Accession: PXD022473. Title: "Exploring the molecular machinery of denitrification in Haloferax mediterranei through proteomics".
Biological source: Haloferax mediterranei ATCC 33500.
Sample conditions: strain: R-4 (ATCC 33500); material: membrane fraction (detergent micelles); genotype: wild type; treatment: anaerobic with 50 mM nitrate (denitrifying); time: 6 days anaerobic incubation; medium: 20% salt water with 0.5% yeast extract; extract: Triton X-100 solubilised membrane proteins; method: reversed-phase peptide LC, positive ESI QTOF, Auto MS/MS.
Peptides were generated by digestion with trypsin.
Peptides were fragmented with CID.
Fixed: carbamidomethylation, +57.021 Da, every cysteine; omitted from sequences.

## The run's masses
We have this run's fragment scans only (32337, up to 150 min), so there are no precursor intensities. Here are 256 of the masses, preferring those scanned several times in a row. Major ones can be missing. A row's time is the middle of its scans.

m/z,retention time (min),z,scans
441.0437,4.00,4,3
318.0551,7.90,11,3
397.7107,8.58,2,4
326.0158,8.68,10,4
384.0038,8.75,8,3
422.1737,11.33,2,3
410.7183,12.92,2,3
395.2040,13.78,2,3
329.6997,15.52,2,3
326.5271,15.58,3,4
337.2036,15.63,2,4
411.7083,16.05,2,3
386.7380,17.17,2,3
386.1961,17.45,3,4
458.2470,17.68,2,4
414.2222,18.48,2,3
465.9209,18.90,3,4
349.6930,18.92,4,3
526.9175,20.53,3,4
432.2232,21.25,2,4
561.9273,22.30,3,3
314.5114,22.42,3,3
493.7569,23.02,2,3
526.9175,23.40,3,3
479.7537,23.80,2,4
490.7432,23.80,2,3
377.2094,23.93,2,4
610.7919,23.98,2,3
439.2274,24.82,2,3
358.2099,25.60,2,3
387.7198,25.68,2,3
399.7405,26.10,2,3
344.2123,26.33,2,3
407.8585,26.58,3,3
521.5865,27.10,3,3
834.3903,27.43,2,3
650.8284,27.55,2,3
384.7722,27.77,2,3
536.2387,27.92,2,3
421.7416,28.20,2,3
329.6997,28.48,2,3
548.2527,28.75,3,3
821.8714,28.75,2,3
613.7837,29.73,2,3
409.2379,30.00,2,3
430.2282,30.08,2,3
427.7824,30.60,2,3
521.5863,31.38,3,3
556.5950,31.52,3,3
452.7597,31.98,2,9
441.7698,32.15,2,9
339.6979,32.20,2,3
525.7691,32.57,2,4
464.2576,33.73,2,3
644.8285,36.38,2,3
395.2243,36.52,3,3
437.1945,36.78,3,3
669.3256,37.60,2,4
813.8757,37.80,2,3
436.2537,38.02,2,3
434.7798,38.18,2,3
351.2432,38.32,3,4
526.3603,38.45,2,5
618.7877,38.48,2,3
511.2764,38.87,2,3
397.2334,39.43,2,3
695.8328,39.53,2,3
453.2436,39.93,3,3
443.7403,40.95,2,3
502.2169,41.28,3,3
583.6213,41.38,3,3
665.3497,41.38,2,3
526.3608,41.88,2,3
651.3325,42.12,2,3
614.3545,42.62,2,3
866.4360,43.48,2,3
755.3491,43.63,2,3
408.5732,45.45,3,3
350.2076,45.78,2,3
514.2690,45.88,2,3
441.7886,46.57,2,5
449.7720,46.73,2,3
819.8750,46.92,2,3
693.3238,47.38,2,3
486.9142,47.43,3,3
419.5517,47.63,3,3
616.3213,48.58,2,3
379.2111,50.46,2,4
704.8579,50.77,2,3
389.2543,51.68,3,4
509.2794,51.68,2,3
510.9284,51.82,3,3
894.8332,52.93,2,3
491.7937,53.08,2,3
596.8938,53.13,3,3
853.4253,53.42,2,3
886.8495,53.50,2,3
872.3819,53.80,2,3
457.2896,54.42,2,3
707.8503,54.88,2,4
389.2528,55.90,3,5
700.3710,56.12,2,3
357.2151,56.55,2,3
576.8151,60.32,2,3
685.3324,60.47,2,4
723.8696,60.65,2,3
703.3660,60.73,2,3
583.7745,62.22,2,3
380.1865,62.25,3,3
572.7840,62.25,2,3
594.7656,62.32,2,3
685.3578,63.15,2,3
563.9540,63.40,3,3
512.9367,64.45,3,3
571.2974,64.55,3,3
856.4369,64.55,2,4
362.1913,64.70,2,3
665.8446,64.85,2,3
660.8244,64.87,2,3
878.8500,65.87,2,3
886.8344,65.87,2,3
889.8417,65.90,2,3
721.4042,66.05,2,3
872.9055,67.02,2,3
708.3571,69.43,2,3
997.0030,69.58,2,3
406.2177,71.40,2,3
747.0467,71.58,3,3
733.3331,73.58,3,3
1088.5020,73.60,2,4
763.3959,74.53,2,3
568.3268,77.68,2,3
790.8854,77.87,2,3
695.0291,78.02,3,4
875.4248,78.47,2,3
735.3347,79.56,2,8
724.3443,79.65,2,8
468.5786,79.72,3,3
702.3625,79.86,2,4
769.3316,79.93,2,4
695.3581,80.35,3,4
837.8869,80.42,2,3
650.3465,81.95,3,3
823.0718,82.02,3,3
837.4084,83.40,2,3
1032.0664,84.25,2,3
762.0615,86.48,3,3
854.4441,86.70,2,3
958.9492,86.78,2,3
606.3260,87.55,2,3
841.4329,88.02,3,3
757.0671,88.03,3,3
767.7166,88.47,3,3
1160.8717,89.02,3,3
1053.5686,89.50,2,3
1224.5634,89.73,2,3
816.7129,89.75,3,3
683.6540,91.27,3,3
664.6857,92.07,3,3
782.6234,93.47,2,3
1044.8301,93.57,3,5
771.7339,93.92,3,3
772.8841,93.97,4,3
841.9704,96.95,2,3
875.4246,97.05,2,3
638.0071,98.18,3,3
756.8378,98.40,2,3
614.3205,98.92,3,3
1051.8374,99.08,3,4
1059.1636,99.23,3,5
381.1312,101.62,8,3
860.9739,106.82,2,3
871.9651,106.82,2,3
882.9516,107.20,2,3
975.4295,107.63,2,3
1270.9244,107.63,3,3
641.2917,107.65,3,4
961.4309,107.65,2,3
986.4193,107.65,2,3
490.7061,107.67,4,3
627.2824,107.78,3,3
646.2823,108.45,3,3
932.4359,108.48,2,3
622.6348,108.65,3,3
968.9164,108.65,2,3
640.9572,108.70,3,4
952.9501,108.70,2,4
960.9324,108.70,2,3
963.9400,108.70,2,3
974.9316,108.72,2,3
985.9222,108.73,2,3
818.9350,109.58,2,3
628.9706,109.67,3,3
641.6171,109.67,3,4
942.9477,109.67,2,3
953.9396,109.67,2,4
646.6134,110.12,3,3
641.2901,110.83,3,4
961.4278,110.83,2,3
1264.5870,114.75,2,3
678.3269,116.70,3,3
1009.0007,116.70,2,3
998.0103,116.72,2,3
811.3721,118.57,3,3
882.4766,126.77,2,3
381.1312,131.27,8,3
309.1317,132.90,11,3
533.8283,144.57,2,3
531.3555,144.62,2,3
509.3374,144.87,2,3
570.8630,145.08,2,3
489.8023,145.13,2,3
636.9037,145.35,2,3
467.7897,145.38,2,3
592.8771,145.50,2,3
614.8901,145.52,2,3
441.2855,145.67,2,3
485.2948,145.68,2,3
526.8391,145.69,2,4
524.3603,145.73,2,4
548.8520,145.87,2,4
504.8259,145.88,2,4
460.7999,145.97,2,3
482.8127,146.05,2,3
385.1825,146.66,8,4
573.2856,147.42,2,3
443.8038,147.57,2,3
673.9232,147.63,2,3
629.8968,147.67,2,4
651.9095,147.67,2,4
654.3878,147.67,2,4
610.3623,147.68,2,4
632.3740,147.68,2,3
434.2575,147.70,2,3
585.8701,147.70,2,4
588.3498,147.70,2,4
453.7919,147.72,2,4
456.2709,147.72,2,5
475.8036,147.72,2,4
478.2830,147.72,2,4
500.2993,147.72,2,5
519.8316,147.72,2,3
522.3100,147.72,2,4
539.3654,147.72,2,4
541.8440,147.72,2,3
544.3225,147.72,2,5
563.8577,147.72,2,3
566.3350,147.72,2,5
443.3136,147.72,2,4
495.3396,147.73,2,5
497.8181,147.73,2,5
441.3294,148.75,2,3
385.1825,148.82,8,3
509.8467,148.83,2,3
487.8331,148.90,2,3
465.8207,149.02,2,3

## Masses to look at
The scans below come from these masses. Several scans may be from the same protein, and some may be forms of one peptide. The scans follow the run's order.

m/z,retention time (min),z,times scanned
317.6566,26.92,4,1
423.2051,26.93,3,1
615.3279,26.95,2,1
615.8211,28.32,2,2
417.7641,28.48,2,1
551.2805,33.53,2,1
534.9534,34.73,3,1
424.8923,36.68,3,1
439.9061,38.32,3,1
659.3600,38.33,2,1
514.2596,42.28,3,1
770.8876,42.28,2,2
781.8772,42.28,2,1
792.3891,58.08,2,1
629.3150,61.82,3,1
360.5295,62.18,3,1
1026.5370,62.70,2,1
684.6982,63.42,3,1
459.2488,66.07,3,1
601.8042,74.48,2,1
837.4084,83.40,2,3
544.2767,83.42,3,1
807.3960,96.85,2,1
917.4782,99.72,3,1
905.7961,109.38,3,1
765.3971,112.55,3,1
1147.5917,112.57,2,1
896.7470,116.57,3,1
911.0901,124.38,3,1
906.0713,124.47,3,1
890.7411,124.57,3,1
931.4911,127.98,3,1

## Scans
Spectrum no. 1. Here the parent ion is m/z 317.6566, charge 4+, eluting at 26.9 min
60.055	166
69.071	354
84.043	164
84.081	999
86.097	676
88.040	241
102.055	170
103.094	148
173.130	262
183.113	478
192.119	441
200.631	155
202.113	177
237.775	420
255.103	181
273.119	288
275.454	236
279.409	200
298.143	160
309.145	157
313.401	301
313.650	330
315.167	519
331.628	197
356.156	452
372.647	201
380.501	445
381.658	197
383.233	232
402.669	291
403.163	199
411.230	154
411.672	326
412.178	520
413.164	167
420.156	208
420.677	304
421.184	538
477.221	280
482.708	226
Peptide call: no confident match

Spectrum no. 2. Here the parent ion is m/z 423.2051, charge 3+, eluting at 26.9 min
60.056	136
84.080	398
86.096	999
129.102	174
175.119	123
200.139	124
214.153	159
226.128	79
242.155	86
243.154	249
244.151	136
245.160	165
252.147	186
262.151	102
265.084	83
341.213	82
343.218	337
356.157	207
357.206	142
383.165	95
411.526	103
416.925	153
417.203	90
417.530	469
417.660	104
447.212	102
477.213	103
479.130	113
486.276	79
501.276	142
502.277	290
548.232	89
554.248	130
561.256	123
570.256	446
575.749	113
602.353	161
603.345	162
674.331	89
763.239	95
Peptide call: KADIEQQIER plus a calcium ion in place of two protons (+37.947 Da), site not determined
ID confidence: 90%
Could also be: nothing close
Source protein: A-type ATP synthase subunit E (atpE, I3R1C8)
Identified fragments: 84.080: immonium K-NH3 | 86.096: immonium L/I | 175.119: y1+ | 200.139: b2+ | 356.157: y5++ | 417.203: prec-H2O+++ | 417.530: prec-NH3+++ | 477.213: y7++ | 561.256: y9-H2O++ | 570.256: y9++

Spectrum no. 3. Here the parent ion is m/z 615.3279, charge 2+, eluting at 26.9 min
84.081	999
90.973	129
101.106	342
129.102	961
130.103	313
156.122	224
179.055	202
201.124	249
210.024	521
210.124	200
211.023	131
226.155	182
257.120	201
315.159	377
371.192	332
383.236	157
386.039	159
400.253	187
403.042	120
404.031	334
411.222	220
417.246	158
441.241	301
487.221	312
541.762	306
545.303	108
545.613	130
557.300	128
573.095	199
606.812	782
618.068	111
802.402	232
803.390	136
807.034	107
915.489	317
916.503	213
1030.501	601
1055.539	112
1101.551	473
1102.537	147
Peptide call: KADIEQQIER
ID confidence: 99%
Could also be: nothing close
Source protein: A-type ATP synthase subunit E (atpE, I3R1C8)
Identified fragments: 84.081: immonium K-NH3 | 101.106: a1+ | 371.192: internal-IEQ | 411.222: b4-NH3+ | 417.246: y3+ | 545.303: y4+ | 557.300: b5+ | 606.812: prec-NH3++ | 802.402: y6+ | 915.489: y7+ | 1030.501: y8+ | 1055.539: b9+ | 1101.551: y9+

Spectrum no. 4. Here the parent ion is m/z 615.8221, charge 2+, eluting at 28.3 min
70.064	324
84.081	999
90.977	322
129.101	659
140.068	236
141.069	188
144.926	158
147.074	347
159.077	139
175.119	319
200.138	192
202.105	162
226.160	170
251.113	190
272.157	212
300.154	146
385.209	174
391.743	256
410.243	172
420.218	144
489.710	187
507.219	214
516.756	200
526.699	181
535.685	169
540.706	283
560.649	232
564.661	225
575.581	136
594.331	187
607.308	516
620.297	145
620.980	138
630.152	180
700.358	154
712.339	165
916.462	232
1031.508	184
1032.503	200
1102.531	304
Peptide call: KADIEQ(deam)QIER
ID confidence: 35%
Could also be: KADIEQQ(deam)IER [30%]
Source protein: A-type ATP synthase subunit E (atpE, I3R1C8), if the peptide is right
Identified fragments (top candidate): 84.081: immonium K-NH3 | 175.119: y1+ | 200.138: b2+ | 410.243: b4-H2O+ | 607.308: prec-NH3++ | 916.462: y7+ | 1031.508: y8+ | 1032.503: y8+ 13C | 1102.531: y9+

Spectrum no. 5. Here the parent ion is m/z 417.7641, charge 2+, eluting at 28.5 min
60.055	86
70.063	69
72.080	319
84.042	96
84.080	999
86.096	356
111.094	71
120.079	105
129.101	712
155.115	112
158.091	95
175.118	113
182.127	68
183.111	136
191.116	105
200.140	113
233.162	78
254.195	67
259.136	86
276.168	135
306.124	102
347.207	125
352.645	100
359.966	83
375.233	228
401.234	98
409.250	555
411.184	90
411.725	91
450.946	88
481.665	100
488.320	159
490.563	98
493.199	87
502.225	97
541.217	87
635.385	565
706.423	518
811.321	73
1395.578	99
Peptide call: KAFLVTR
ID confidence: 99%
Could also be: nothing close
Source protein: NADH dehydrogenase, subunit L (Ubiquinone) (nuoL, I3R392)
Identified fragments: 72.080: immonium V | 84.080: immonium K-NH3 | 86.096: immonium L/I | 120.079: immonium F | 158.091: y1-NH3+ | 175.118: y1+ | 182.127: b2-H2O+ | 183.111: b2-NH3+ | 200.140: b2+ | 259.136: y2-NH3+ | 276.168: y2+ | 347.207: b3+ | 375.233: y3+ | 409.250: prec-NH3++ | 488.320: y4+ | 635.385: y5+ | 706.423: y6+

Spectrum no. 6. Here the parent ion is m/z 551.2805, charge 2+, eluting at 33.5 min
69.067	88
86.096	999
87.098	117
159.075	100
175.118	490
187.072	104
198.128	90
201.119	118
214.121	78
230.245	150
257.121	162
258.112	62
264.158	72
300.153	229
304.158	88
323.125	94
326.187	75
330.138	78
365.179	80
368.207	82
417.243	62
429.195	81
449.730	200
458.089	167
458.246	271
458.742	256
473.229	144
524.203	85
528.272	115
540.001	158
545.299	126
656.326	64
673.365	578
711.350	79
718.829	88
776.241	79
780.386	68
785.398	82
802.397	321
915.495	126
Relative to scan 3, the neutral mass is about 128.09 Da lighter. Shared peaks include scan 3's y3+, y4+, y6+ and y7+. Moved by the same mass: scan 3's b5+ to 429.195 (b4+ here).
Peptide call: ADIEQQIER
ID confidence: 99%
Could also be: nothing close
Source protein: A-type ATP synthase subunit E (atpE, I3R1C8)
Identified fragments: 86.096: immonium L/I | 87.098: immonium L/I 13C | 159.075: a2+ | 175.118: y1+ | 187.072: b2+ | 257.121: internal-QQ | 300.153: b3+ | 304.158: y2+ | 417.243: y3+ | 429.195: b4+ | 449.730: y7-NH3++ | 458.246: y7++ | 528.272: y4-NH3+ | 545.299: y4+ | 656.326: y5-NH3+ | 673.365: y5+ | 780.386: b7-H2O+ | 802.397: y6+ | 915.495: y7+

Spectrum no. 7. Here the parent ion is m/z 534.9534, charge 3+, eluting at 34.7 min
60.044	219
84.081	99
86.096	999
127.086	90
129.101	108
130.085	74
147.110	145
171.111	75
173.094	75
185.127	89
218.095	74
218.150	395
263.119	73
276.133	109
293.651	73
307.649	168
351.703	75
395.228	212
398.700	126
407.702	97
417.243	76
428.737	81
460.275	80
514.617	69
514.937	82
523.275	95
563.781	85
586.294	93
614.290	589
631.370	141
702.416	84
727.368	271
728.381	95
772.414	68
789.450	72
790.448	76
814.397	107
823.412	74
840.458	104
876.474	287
Peptide call: EREQALSSAK(carb)LEAK
ID confidence: 90%
Could also be: nothing close
Source protein: A-type ATP synthase subunit E (atpE, I3R1C8)
Identified fragments: 60.044: immonium S | 84.081: immonium K-NH3 | 86.096: immonium L/I | 129.101: y1-H2O+ | 130.085: y1-NH3+ | 147.110: y1+ | 185.127: internal-AL | 218.150: y2+ | 307.649: b5++ | 395.228: y7++ | 398.700: b7-H2O++ | 407.702: b7++ | 460.275: y4+ | 563.781: b10-NH3++ | 586.294: a5+ | 614.290: b5+ | 631.370: y5+ | 702.416: y6+ | 727.368: b6+ | 772.414: y7-NH3+ | 789.450: y7+ | 814.397: b7+ | 876.474: y8+

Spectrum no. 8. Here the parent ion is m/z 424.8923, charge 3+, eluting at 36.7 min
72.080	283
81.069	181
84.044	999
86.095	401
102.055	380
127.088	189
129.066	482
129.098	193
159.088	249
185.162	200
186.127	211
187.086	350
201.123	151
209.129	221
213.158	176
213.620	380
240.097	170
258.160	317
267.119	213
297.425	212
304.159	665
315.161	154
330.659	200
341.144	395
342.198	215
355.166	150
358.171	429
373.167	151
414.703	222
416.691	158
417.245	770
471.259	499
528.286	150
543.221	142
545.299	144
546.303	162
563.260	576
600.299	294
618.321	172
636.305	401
Relative to scan 3, the neutral mass is about 43.01 Da heavier. The peaks in common include scan 3's y3+ and y4+. Shifted by that mass: scan 3's b5+ to 600.299.
Peptide call: K(carb)ADIEQQIER
ID confidence: 50%
Could also be: (carb)-KADIEQQIER [35%]
Source protein: A-type ATP synthase subunit E (atpE, I3R1C8)
Identified fragments (top candidate): 84.044: immonium E-H2O | 86.095: immonium L/I | 102.055: immonium E | 209.129: y3++ | 304.159: y2+ | 341.144: b3-NH3+ | 358.171: b3+ | 417.245: y3+ | 471.259: b4+ | 528.286: y4-NH3+ | 545.299: y4+ | 600.299: b5+

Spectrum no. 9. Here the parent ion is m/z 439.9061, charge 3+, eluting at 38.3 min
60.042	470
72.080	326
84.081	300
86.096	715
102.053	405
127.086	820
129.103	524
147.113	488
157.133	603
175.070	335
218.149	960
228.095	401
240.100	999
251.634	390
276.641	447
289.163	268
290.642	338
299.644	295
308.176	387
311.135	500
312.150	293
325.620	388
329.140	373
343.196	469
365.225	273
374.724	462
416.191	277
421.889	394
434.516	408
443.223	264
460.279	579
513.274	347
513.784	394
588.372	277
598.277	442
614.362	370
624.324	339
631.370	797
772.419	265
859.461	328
Peptide call: EQALSSAK(carb)LEAK
ID confidence: 40%
Could also be: nothing close
Source protein: A-type ATP synthase subunit E (atpE, I3R1C8), if the peptide is right
Identified fragments: 84.081: immonium K-NH3 | 86.096: immonium L/I | 102.053: a1+ | 129.103: y1-H2O+ | 147.113: y1+ | 175.070: internal-SS | 218.149: y2+ | 240.100: b2-H2O+ | 311.135: b3-H2O+ | 329.140: b3+ | 343.196: y6-NH3++ | 460.279: y4+ | 598.277: b6-H2O+ | 614.362: y5-NH3+ | 631.370: y5+ | 772.419: y7-NH3+ | 859.461: y8-NH3+

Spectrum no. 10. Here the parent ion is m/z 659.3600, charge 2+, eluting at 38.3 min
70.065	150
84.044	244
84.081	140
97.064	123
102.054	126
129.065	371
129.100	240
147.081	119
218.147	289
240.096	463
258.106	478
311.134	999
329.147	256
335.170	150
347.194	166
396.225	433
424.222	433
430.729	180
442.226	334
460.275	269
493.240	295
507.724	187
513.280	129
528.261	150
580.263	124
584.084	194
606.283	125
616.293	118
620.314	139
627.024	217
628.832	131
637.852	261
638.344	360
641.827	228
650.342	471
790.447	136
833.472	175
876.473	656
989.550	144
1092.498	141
Compared with scan 7, the neutral mass is about 285.13 Da lighter. Recurring here: scan 7's y2+, y4+ and y8+. Moved by the same mass: that scan's b6+ to 442.226 (b4+ here).
Peptide call: EQALSSAK(carb)LEAK
ID confidence: 90%
Could also be: nothing close
Source protein: A-type ATP synthase subunit E (atpE, I3R1C8)
Identified fragments: 84.044: immonium E-H2O | 84.081: immonium K-NH3 | 102.054: a1+ | 129.100: y1-H2O+ | 218.147: y2+ | 240.096: b2-H2O+ | 258.106: b2+ | 311.134: b3-H2O+ | 329.147: b3+ | 347.194: y3+ | 424.222: b4-H2O+ | 442.226: b4+ | 460.275: y4+ | 616.293: b6+ | 650.342: prec-H2O++ | 876.473: y8+ | 989.550: y9+

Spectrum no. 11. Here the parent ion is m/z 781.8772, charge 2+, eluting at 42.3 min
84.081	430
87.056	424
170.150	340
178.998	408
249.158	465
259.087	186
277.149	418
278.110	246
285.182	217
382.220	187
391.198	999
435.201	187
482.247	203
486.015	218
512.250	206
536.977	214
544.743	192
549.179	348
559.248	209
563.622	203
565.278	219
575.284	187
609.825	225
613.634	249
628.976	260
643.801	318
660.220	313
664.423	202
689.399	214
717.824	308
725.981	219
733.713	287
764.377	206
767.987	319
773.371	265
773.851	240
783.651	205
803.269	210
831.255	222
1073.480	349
Peptide call: LYNVPEPVEHTDK with a sodium ion in place of a proton (+21.982 Da) (unlocalised)
ID confidence: 25%
Could also be: nothing close
Source protein: NADH dehydrogenase, subunit L (Ubiquinone) (nuoL, I3R392), if the peptide is right
Identified fragments: 84.081: immonium K-NH3 | 87.056: immonium N | 249.158: a2+ | 391.198: b3+ | 643.801: y11++ | 773.371: prec-NH3++ | 1073.480: y9+

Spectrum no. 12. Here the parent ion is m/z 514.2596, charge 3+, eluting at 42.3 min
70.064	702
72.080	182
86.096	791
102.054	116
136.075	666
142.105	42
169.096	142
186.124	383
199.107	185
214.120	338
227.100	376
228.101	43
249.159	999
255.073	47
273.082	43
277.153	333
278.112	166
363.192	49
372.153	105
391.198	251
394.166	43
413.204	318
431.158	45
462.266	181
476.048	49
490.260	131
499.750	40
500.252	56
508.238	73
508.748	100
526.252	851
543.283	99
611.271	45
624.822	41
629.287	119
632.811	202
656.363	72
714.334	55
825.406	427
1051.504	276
Peptide call: LYNVPEPVEHTDK
ID confidence: 99%
Could also be: nothing close
Source protein: NADH dehydrogenase, subunit L (Ubiquinone) (nuoL, I3R392)
Identified fragments: 70.064: immonium P | 72.080: immonium V | 86.096: immonium L/I | 102.054: immonium E | 136.075: immonium Y | 199.107: internal-PE-CO | 227.100: internal-PE | 249.159: a2+ | 277.153: b2+ | 278.112: internal-YN | 363.192: y3+ | 391.198: b3+ | 413.204: y7++ | 462.266: a4+ | 490.260: b4+ | 500.252: y4+ | 526.252: y9++ | 611.271: y5-H2O+ | 629.287: y5+ | 632.811: y11++ | 714.334: y12++ | 825.406: y7+ | 1051.504: y9+

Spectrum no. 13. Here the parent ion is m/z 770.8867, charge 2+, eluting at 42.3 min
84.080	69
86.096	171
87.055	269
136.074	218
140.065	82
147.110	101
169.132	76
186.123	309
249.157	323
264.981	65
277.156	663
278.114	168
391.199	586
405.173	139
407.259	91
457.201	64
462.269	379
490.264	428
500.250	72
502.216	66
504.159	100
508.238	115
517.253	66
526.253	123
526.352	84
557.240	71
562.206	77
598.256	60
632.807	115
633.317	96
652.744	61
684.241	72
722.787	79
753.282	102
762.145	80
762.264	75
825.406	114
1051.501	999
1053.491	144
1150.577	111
Same neutral mass as scan 12, in a different charge state and at about the same time. Recurring here: scan 12's b2+, b3+, b4+, y4+, y7+, y9+, y9++ and y11++.
Peptide call: LYNVPEPVEHTDK
ID confidence: 90%
Could also be: nothing close
Source protein: NADH dehydrogenase, subunit L (Ubiquinone) (nuoL, I3R392)
Identified fragments: 84.080: immonium K-NH3 | 86.096: immonium L/I | 87.055: immonium N | 136.074: immonium Y | 249.157: a2+ | 277.156: b2+ | 278.114: internal-YN | 391.199: b3+ | 462.269: a4+ | 490.264: b4+ | 500.250: y4+ | 517.253: y9-H2O++ | 526.253: y9++ | 632.807: y11++ | 825.406: y7+ | 1051.501: y9+ | 1150.577: y10+

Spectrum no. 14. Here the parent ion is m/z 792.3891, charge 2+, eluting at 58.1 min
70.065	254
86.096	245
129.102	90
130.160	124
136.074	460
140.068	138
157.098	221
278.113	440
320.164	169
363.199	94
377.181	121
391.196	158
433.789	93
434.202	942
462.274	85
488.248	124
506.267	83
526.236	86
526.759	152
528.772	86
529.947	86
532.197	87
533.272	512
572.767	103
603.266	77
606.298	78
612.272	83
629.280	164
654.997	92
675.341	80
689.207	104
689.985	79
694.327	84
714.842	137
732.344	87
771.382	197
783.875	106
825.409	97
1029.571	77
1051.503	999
Relative to scan 13, this peptide measures about 43.00 Da heavier. Recurring here: that scan's y7+ and y9+. Moved by the same mass: that scan's b2+ to 320.164, b3+ to 434.202, b4+ to 533.272.
Peptide call: (carb)-LYNVPEPVEHTDK
ID confidence: 85%
Could also be: nothing close
Source protein: NADH dehydrogenase, subunit L (Ubiquinone) (nuoL, I3R392)
Identified fragments: 70.065: immonium P | 86.096: immonium L/I | 129.102: a1+ | 136.074: immonium Y | 157.098: b1+ | 278.113: internal-YN | 320.164: b2+ | 377.181: internal-YNV | 434.202: b3+ | 533.272: b4+ | 612.272: y5-NH3+ | 629.280: y5+ | 783.875: prec-NH3++ | 825.409: y7+ | 1051.503: y9+

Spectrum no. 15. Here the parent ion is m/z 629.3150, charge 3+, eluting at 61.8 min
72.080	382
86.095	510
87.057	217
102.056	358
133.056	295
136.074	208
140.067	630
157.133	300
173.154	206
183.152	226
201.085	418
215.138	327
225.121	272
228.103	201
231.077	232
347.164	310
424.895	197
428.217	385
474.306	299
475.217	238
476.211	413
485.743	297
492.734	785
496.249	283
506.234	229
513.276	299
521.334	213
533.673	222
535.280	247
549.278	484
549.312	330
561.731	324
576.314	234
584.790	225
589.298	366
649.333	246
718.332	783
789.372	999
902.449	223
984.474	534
Peptide call: VREQVENELAELEGDR
ID confidence: 99%
Could also be: nothing close
Source protein: A-type ATP synthase subunit E (atpE, I3R1C8)
Identified fragments: 72.080: immonium V | 86.095: immonium L/I | 201.085: internal-AE | 347.164: y3+ | 428.217: b7++ | 476.211: y4+ | 492.734: b8++ | 496.249: b4-NH3+ | 513.276: b4+ | 549.278: b9++ | 584.790: b10++ | 589.298: y5+ | 649.333: b11++ | 718.332: y6+ | 789.372: y7+ | 902.449: y8+ | 984.474: b8+

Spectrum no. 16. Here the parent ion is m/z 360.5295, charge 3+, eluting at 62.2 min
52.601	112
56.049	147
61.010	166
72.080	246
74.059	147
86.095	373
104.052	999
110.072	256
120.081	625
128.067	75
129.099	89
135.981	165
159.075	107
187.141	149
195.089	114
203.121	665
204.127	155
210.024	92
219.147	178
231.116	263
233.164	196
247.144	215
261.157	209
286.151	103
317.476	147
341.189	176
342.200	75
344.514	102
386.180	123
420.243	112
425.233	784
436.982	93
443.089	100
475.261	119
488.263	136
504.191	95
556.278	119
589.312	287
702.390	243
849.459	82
Peptide call: MVFLTFHGK
ID confidence: 99%
Could also be: nothing close
Source protein: NADH dehydrogenase, subunit L (Ubiquinone) (nuoL, I3R392)
Identified fragments: 72.080: immonium V | 74.059: y1++ | 86.095: immonium L/I | 104.052: immonium M | 110.072: immonium H | 120.081: immonium F | 195.089: internal-HG | 203.121: a2+ | 219.147: internal-VF-CO | 231.116: b2+ | 233.164: internal-FL-CO | 247.144: internal-VF | 261.157: internal-FL | 286.151: y5-H2O++ | 341.189: y3+ | 386.180: internal-TFH | 425.233: y7++ | 488.263: y4+ | 589.312: y5+ | 702.390: y6+ | 849.459: y7+

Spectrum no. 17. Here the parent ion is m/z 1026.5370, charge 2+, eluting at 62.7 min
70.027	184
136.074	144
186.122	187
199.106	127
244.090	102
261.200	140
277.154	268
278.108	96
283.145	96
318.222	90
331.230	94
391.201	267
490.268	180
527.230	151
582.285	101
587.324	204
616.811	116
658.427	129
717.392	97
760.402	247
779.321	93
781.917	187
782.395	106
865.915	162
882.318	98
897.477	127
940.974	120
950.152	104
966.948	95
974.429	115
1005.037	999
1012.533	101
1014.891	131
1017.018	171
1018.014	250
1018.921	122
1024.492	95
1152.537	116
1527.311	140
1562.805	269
Peptide call: LYNVPEPVEHTDKLGGIK(carb)
ID confidence: 30%
Could also be: LYNVPEPVEHTDK(carb)LGGIK [10%]
Source protein: NADH dehydrogenase, subunit L (Ubiquinone) (nuoL, I3R392), if the peptide is right
Identified fragments (top candidate): 136.074: immonium Y | 277.154: b2+ | 391.201: b3+ | 490.268: b4+ | 587.324: b5+ | 658.427: y6+ | 781.917: y14++ | 1018.014: prec-NH3++ | 1024.492: b9-NH3+ | 1562.805: y14+

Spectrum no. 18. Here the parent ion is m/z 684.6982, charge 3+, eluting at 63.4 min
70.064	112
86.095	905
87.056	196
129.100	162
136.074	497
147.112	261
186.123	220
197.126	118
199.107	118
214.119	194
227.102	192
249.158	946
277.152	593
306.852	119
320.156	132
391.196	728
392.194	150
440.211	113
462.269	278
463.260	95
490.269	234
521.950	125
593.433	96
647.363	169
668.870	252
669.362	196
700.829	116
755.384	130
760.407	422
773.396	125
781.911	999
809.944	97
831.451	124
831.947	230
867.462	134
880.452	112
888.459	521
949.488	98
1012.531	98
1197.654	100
Peptide call: no peptide assigned

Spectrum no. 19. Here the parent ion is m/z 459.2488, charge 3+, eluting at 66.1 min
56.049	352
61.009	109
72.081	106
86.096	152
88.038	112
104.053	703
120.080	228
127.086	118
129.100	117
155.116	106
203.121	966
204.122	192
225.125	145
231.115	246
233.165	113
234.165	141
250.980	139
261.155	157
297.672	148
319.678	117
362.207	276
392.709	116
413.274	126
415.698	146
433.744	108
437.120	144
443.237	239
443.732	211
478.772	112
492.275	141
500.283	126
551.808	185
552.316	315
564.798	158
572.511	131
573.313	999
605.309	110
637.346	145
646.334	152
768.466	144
Peptide call: MVFLTFHGK(carb)PR
ID confidence: 35%
Could also be: nothing close
Source protein: NADH dehydrogenase, subunit L (Ubiquinone) (nuoL, I3R392), if the peptide is right
Identified fragments: 72.081: immonium V | 86.096: immonium L/I | 104.053: immonium M | 120.080: immonium F | 203.121: a2+ | 204.122: a2+ 13C | 231.115: b2+ | 362.207: internal-FLT | 392.709: y6++ | 443.237: y7++ | 564.798: y9-NH3++ | 573.313: y9++ | 637.346: y5+

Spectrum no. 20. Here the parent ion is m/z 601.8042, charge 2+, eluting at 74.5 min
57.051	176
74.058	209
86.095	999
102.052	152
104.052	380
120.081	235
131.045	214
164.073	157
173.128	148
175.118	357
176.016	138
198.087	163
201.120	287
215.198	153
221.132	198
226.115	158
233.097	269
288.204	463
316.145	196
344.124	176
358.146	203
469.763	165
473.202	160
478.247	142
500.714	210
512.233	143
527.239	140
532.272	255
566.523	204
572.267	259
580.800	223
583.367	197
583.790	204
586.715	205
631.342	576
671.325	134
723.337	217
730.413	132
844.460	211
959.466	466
Peptide call: (carb)-SLDNVVEDIR
ID confidence: 90%
Could also be: nothing close
Source protein: A-type ATP synthase subunit E (atpE, I3R1C8)
Identified fragments: 86.095: immonium L/I | 131.045: b1+ | 175.118: y1+ | 226.115: b2-H2O+ | 288.204: y2+ | 473.202: b4+ | 532.272: y4+ | 572.267: b5+ | 631.342: y5+ | 671.325: b6+ | 730.413: y6+ | 844.460: y7+ | 959.466: y8+

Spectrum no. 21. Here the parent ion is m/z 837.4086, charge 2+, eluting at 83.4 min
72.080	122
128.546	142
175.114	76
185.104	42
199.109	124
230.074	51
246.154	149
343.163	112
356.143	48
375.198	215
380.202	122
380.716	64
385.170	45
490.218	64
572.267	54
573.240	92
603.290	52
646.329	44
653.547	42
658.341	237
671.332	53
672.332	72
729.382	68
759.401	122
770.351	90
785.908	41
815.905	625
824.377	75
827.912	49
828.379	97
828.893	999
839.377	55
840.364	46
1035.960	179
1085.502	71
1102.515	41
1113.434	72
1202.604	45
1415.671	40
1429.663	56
Compared with scan 20, this peptide measures about 471.21 Da heavier. Shared peaks include that scan's b5+ and b6+. Moved by the same mass: scan 20's y1+ to 646.329 (y5+ here), y2+ to 759.401 (y6+ here).
Peptide call: (carb)-SLDNVVEDIRDEAR
ID confidence: 85%
Could also be: nothing close
Source protein: A-type ATP synthase subunit E (atpE, I3R1C8)
Identified fragments: 72.080: immonium V | 230.074: internal-DN | 246.154: y2+ | 343.163: internal-LDN | 375.198: y3+ | 490.218: y4+ | 572.267: b5+ | 646.329: y5+ | 658.341: y11++ | 671.332: b6+ | 759.401: y6+ | 828.893: prec-NH3++ | 1085.502: y9-NH3+

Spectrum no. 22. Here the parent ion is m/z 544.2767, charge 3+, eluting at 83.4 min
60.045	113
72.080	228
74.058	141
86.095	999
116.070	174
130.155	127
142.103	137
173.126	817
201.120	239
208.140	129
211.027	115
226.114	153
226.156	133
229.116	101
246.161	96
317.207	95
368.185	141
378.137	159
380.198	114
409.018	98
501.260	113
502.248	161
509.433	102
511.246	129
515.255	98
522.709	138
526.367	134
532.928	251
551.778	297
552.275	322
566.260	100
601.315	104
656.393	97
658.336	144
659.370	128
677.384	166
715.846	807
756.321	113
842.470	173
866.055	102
Peptide call: SLDNVVEDIRDEAR
ID confidence: 90%
Could also be: nothing close
Source protein: A-type ATP synthase subunit E (atpE, I3R1C8)
Identified fragments: 60.045: a1+ | 72.080: immonium V | 86.095: immonium L/I | 173.126: a2+ | 201.120: b2+ | 502.248: y8++ | 511.246: b5-H2O+ | 551.778: y9++ | 552.275: y9++ 13C | 601.315: y10++ | 658.336: y11++ | 715.846: y12++

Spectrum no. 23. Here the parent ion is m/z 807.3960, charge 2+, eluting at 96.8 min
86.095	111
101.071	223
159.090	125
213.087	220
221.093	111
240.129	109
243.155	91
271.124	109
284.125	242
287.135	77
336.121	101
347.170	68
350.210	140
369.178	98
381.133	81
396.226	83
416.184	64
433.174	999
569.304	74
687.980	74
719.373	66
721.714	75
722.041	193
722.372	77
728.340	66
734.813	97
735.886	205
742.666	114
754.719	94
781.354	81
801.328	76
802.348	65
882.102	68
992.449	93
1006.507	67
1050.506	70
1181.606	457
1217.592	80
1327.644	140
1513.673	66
Peptide call: SAQFPLHTWLPDAM
ID confidence: 60%
Could also be: nothing close
Source protein: NADH dehydrogenase, subunit L (Ubiquinone) (nuoL, I3R392), if the peptide is right
Identified fragments: 86.095: immonium L/I | 101.071: immonium Q | 159.090: immonium W | 213.087: internal-PD | 221.093: y2+ | 284.125: internal-PDA | 287.135: b3+ | 336.121: y3+ | 347.170: internal-AQF | 433.174: y4+ | 1050.506: b9-H2O+ | 1181.606: b10+ | 1327.644: y11+

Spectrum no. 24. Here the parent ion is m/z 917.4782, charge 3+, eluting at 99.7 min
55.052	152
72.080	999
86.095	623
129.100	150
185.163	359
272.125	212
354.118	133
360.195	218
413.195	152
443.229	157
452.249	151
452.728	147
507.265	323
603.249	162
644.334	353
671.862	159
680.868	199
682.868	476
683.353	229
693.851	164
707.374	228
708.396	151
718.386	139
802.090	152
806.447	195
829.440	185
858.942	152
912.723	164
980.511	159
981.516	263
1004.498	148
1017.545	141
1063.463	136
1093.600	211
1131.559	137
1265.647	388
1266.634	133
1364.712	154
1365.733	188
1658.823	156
Peptide call: VLDKFDQGIVDGVVN(deam)GISSVSLFAGGR
ID confidence: 85%
Could also be: nothing close
Source protein: NADH dehydrogenase, subunit L (Ubiquinone) (nuoL, I3R392)
Identified fragments: 72.080: immonium V | 86.095: immonium L/I | 185.163: a2+ | 272.125: internal-VDG | 360.195: y4+ | 443.229: b8-H2O++ | 507.265: y5+ | 644.334: b12++ | 682.868: y14++ | 707.374: y7+ | 718.386: b6+ | 806.447: y8+ | 829.440: b16++ | 858.942: y18-H2O++ | 980.511: y10+ | 1093.600: y11+ | 1265.647: y13+ | 1364.712: y14+

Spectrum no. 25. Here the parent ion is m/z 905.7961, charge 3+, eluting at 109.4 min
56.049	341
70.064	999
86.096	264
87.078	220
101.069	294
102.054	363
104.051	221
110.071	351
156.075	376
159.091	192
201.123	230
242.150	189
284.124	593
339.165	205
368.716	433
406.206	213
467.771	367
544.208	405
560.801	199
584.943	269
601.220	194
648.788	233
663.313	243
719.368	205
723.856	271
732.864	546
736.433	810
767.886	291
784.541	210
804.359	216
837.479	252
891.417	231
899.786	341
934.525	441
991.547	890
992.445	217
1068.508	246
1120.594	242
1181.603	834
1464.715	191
Peptide call: SAQFPLHTWLPDAMEGPTPVSALIH
ID confidence: 90%
Could also be: nothing close
Source protein: NADH dehydrogenase, subunit L (Ubiquinone) (nuoL, I3R392)
Identified fragments: 70.064: immonium P | 86.096: immonium L/I | 102.054: immonium E | 104.051: immonium M | 110.071: immonium H | 156.075: y1+ | 159.091: immonium W | 284.124: internal-PDA | 368.716: y7++ | 467.771: y9++ | 544.208: internal-PDAME | 560.801: y11++ | 723.856: b13-H2O++ | 732.864: b13++ | 736.433: y7+ | 767.886: y15++ | 837.479: y8+ | 891.417: b16++ | 899.786: prec-H2O+++ | 934.525: y9+ | 991.547: y10+ | 1068.508: b9+ | 1120.594: y11+ | 1181.603: b10+ | 1464.715: b13+

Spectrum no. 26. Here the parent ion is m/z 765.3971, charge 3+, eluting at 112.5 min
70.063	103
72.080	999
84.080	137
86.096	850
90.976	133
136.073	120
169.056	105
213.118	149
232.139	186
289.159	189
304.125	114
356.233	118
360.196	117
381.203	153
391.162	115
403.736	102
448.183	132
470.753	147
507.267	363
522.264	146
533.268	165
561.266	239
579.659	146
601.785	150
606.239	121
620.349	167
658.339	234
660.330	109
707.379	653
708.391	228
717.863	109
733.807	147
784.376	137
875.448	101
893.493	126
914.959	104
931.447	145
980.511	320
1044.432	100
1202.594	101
Against scan 24, this peptide measures about 456.24 Da lighter. Shared peaks include that scan's y4+, y5+, y7+ and y10+.
Peptide call: FDQGIVDGVVNGISSVSLFAGGR
ID confidence: 99%
Could also be: nothing close
Source protein: NADH dehydrogenase, subunit L (Ubiquinone) (nuoL, I3R392)
Identified fragments: 72.080: immonium V | 86.096: immonium L/I | 232.139: y2+ | 289.159: y3+ | 360.196: y4+ | 391.162: b3+ | 403.736: y8++ | 448.183: b4+ | 507.267: y5+ | 533.268: a5+ | 561.266: b5+ | 620.349: y6+ | 660.330: b6+ | 707.379: y7+ | 893.493: y9+ | 931.447: b9+ | 980.511: y10+

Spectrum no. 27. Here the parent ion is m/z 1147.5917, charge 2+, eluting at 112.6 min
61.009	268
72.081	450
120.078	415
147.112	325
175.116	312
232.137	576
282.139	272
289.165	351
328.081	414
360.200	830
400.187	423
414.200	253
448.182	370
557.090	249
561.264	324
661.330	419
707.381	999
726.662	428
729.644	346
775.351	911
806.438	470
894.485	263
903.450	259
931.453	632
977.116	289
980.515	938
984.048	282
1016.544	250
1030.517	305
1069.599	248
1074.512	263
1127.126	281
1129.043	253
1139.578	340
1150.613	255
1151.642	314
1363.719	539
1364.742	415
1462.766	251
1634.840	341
The same neutral mass as scan 26, at another charge and at about the same time. The peaks in common include scan 26's b4+, b5+, b9+, y2+, y3+, y4+, y7+ and y10+.
Peptide call: FDQGIVDGVVNGISSVSLFAGGR
ID confidence: 99%
Could also be: nothing close
Source protein: NADH dehydrogenase, subunit L (Ubiquinone) (nuoL, I3R392)
Identified fragments: 72.081: immonium V | 120.078: immonium F | 175.116: y1+ | 232.137: y2+ | 289.165: y3+ | 360.200: y4+ | 448.182: b4+ | 561.264: b5+ | 707.381: y7+ | 775.351: b7+ | 806.438: y8+ | 903.450: a9+ | 931.453: b9+ | 980.515: y10+ | 1016.544: y21++ | 1030.517: b10+ | 1150.613: y12+ | 1363.719: y14+ | 1634.840: y17+

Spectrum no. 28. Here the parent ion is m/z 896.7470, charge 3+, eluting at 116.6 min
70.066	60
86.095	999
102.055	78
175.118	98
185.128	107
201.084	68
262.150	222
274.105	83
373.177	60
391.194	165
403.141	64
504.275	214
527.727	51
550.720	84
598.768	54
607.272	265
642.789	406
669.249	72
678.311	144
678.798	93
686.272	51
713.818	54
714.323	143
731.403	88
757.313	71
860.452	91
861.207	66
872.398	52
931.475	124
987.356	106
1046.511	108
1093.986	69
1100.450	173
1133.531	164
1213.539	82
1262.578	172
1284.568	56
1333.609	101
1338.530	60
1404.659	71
Peptide call: QDGQEQADDIIAAAESDAENILESR
ID confidence: 99%
Could also be: nothing close
Source protein: A-type ATP synthase subunit E (atpE, I3R1C8)
Identified fragments: 86.095: immonium L/I | 102.055: immonium E | 175.118: y1+ | 185.128: internal-IA | 262.150: y2+ | 274.105: internal-SDA | 373.177: y3-H2O+ | 391.194: y3+ | 504.275: y4+ | 669.249: b6-NH3+ | 686.272: b6+ | 731.403: y6+ | 757.313: b7+ | 860.452: y7+ | 931.475: y8+ | 987.356: b9+ | 1046.511: y9+ | 1100.450: b10+ | 1133.531: y10+ | 1213.539: b11+ | 1262.578: y11+ | 1284.568: b12+ | 1333.609: y12+ | 1404.659: y13+

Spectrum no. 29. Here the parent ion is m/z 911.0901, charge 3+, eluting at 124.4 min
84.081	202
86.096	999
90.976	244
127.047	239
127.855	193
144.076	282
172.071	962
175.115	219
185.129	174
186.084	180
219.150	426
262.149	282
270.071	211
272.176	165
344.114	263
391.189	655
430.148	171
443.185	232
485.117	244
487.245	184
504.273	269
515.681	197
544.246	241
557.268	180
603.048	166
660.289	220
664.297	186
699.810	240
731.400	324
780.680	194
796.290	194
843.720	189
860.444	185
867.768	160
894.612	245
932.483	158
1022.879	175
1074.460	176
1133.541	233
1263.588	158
Peptide call: (carb)-QDGQEQADDIIAAAESDAENILESR
ID confidence: 35%
Could also be: nothing close
Source protein: A-type ATP synthase subunit E (atpE, I3R1C8), if the peptide is right
Identified fragments: 86.096: immonium L/I | 144.076: a1+ | 172.071: b1+ | 175.115: y1+ | 185.129: internal-IA | 186.084: internal-GQ | 262.149: y2+ | 270.071: b2-NH3+ | 344.114: b3+ | 391.189: y3+ | 443.185: internal-GQEQ | 487.245: y4-NH3+ | 504.273: y4+ | 731.400: y6+ | 860.444: y7+ | 1133.541: y10+

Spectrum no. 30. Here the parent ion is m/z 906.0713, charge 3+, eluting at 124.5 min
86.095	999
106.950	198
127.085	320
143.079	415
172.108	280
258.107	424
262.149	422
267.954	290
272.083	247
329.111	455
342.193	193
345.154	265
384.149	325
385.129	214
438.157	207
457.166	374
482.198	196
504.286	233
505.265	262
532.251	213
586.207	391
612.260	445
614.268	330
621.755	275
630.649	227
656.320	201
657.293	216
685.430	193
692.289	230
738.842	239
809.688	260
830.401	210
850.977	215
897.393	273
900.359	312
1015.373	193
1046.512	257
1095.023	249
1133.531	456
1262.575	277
Peptide call: (fo)-QDGQEQADDIIAAAESDAENILESR
ID confidence: 40%
Could also be: nothing close
Source protein: A-type ATP synthase subunit E (atpE, I3R1C8), if the peptide is right
Identified fragments: 86.095: immonium L/I | 262.149: y2+ | 272.083: b2+ | 329.111: b3+ | 457.166: b4+ | 504.286: y4+ | 586.207: b5+ | 1015.373: b9+ | 1046.512: y9+ | 1133.531: y10+ | 1262.575: y11+

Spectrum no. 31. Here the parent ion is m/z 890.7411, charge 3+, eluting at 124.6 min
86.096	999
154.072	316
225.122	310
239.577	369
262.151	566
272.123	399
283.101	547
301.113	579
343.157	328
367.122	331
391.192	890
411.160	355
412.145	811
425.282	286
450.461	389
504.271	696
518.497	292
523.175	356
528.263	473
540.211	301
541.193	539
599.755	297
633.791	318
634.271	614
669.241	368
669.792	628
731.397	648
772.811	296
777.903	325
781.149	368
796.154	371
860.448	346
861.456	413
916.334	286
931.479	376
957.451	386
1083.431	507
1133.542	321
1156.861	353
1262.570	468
Peptide call: QDGQEQAD(-h2o)DIIAAAESDAENILESR
ID confidence: 15%
Could also be: QDGQEQADD(-h2o)IIAAAESDAENILESR [15%]
Source protein: A-type ATP synthase subunit E (atpE, I3R1C8), if the peptide is right
Identified fragments (top candidate): 86.096: immonium L/I | 262.151: y2+ | 272.123: internal-AAE | 283.101: b3-H2O+ | 301.113: b3+ | 343.157: internal-AAAE | 391.192: y3+ | 411.160: b4-H2O+ | 412.145: b4-NH3+ | 504.271: y4+ | 540.211: b5-H2O+ | 541.193: b5-NH3+ | 669.241: b6-NH3+ | 731.397: y6+ | 860.448: y7+ | 931.479: y8+ | 957.451: y18++ | 1133.542: y10+ | 1262.570: y11+

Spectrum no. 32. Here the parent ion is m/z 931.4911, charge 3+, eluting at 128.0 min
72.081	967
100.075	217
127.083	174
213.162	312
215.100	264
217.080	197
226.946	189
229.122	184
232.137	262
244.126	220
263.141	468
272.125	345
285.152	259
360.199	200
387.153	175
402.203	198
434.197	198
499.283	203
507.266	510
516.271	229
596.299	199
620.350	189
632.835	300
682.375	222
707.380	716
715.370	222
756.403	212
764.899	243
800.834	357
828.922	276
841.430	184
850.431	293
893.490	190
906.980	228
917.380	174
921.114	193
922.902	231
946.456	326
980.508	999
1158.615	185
Against scan 24, the neutral mass is about 42.04 Da heavier. Shared peaks include that scan's y4+, y5+, y7+ and y10+.
Peptide call: VLDK(carb)FDQGIVDGVVNGISSVSLFAGGR
ID confidence: 60%
Could also be: (carb)-VLDKFDQGIVDGVVNGISSVSLFAGGR [15%]
Source protein: NADH dehydrogenase, subunit L (Ubiquinone) (nuoL, I3R392), if the peptide is right
Identified fragments (top candidate): 72.081: immonium V | 213.162: b2+ | 215.100: internal-VD | 232.137: y2+ | 272.125: internal-VDG | 360.199: y4+ | 499.283: b4+ | 507.266: y5+ | 620.350: y6+ | 632.835: y13++ | 682.375: y14++ | 707.380: y7+ | 715.370: b13++ | 756.403: b14-NH3++ | 764.899: b14++ | 841.430: b16-H2O++ | 850.431: b16++ | 893.490: y9+ | 906.980: b17++ | 946.456: b8+ | 980.508: y10+ | 1158.615: b10+

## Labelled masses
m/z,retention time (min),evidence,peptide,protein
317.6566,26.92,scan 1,unknown,-
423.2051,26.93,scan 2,KADIEQQIER with a calcium ion in place of two protons (+37.947 Da) (unlocalised),atpE
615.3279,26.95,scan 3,KADIEQQIER,atpE
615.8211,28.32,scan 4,KADIEQ(deam)QIER (only a guess),"atpE, if the peptide is right"
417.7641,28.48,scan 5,KAFLVTR,nuoL
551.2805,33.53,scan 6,ADIEQQIER,atpE
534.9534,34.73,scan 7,EREQALSSAK(carb)LEAK,atpE
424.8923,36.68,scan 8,K(carb)ADIEQQIER (site uncertain),atpE
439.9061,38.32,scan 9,EQALSSAK(carb)LEAK (only a guess),"atpE, if the peptide is right"
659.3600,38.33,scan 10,EQALSSAK(carb)LEAK,atpE
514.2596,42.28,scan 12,LYNVPEPVEHTDK,nuoL
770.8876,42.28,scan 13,LYNVPEPVEHTDK,nuoL
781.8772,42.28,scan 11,"LYNVPEPVEHTDK plus a sodium ion in place of a proton (+21.982 Da), site not determined (only a guess)","nuoL, if the peptide is right"
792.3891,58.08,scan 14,(carb)-LYNVPEPVEHTDK,nuoL
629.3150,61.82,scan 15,VREQVENELAELEGDR,atpE
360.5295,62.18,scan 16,MVFLTFHGK,nuoL
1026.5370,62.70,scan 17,LYNVPEPVEHTDKLGGIK(carb) (only a guess),"nuoL, if the peptide is right"
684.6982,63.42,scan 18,unknown,-
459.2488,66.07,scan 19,MVFLTFHGK(carb)PR (only a guess),"nuoL, if the peptide is right"
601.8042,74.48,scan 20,(carb)-SLDNVVEDIR,atpE
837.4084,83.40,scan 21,(carb)-SLDNVVEDIRDEAR,atpE
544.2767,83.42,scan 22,SLDNVVEDIRDEAR,atpE
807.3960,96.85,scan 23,SAQFPLHTWLPDAM (uncertain),"nuoL, if the peptide is right"
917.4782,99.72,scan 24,VLDKFDQGIVDGVVN(deam)GISSVSLFAGGR,nuoL
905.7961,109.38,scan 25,SAQFPLHTWLPDAMEGPTPVSALIH,nuoL
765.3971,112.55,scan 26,FDQGIVDGVVNGISSVSLFAGGR,nuoL
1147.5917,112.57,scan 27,FDQGIVDGVVNGISSVSLFAGGR,nuoL
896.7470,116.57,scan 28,QDGQEQADDIIAAAESDAENILESR,atpE
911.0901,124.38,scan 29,(carb)-QDGQEQADDIIAAAESDAENILESR (only a guess),"atpE, if the peptide is right"
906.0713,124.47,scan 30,(fo)-QDGQEQADDIIAAAESDAENILESR (only a guess),"atpE, if the peptide is right"
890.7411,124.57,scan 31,QDGQEQAD(-h2o)DIIAAAESDAENILESR (only a guess),"atpE, if the peptide is right"
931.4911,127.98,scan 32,VLDK(carb)FDQGIVDGVVNGISSVSLFAGGR (uncertain),"nuoL, if the peptide is right"

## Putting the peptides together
- Scans 2, 3, 6, 7, 8, 10, 15, 20, 21, 22 and 28: 8 peptides of A-type ATP synthase subunit E (atpE, I3R1C8). These scans cover residues 2-15, 23-71 and 85-100 of its 194 residues. Scans 4, 9, 29, 30 and 31 may belong here too.
- Scans 5, 12, 13, 14, 16, 24, 25, 26 and 27: 6 peptides of NADH dehydrogenase, subunit L (Ubiquinone) (nuoL, I3R392). These scans cover residues 174-180, 249-273, 460-468, 573-585 and 617-643 of its 678 residues. Scans 11, 17, 19, 23 and 32 may belong here too.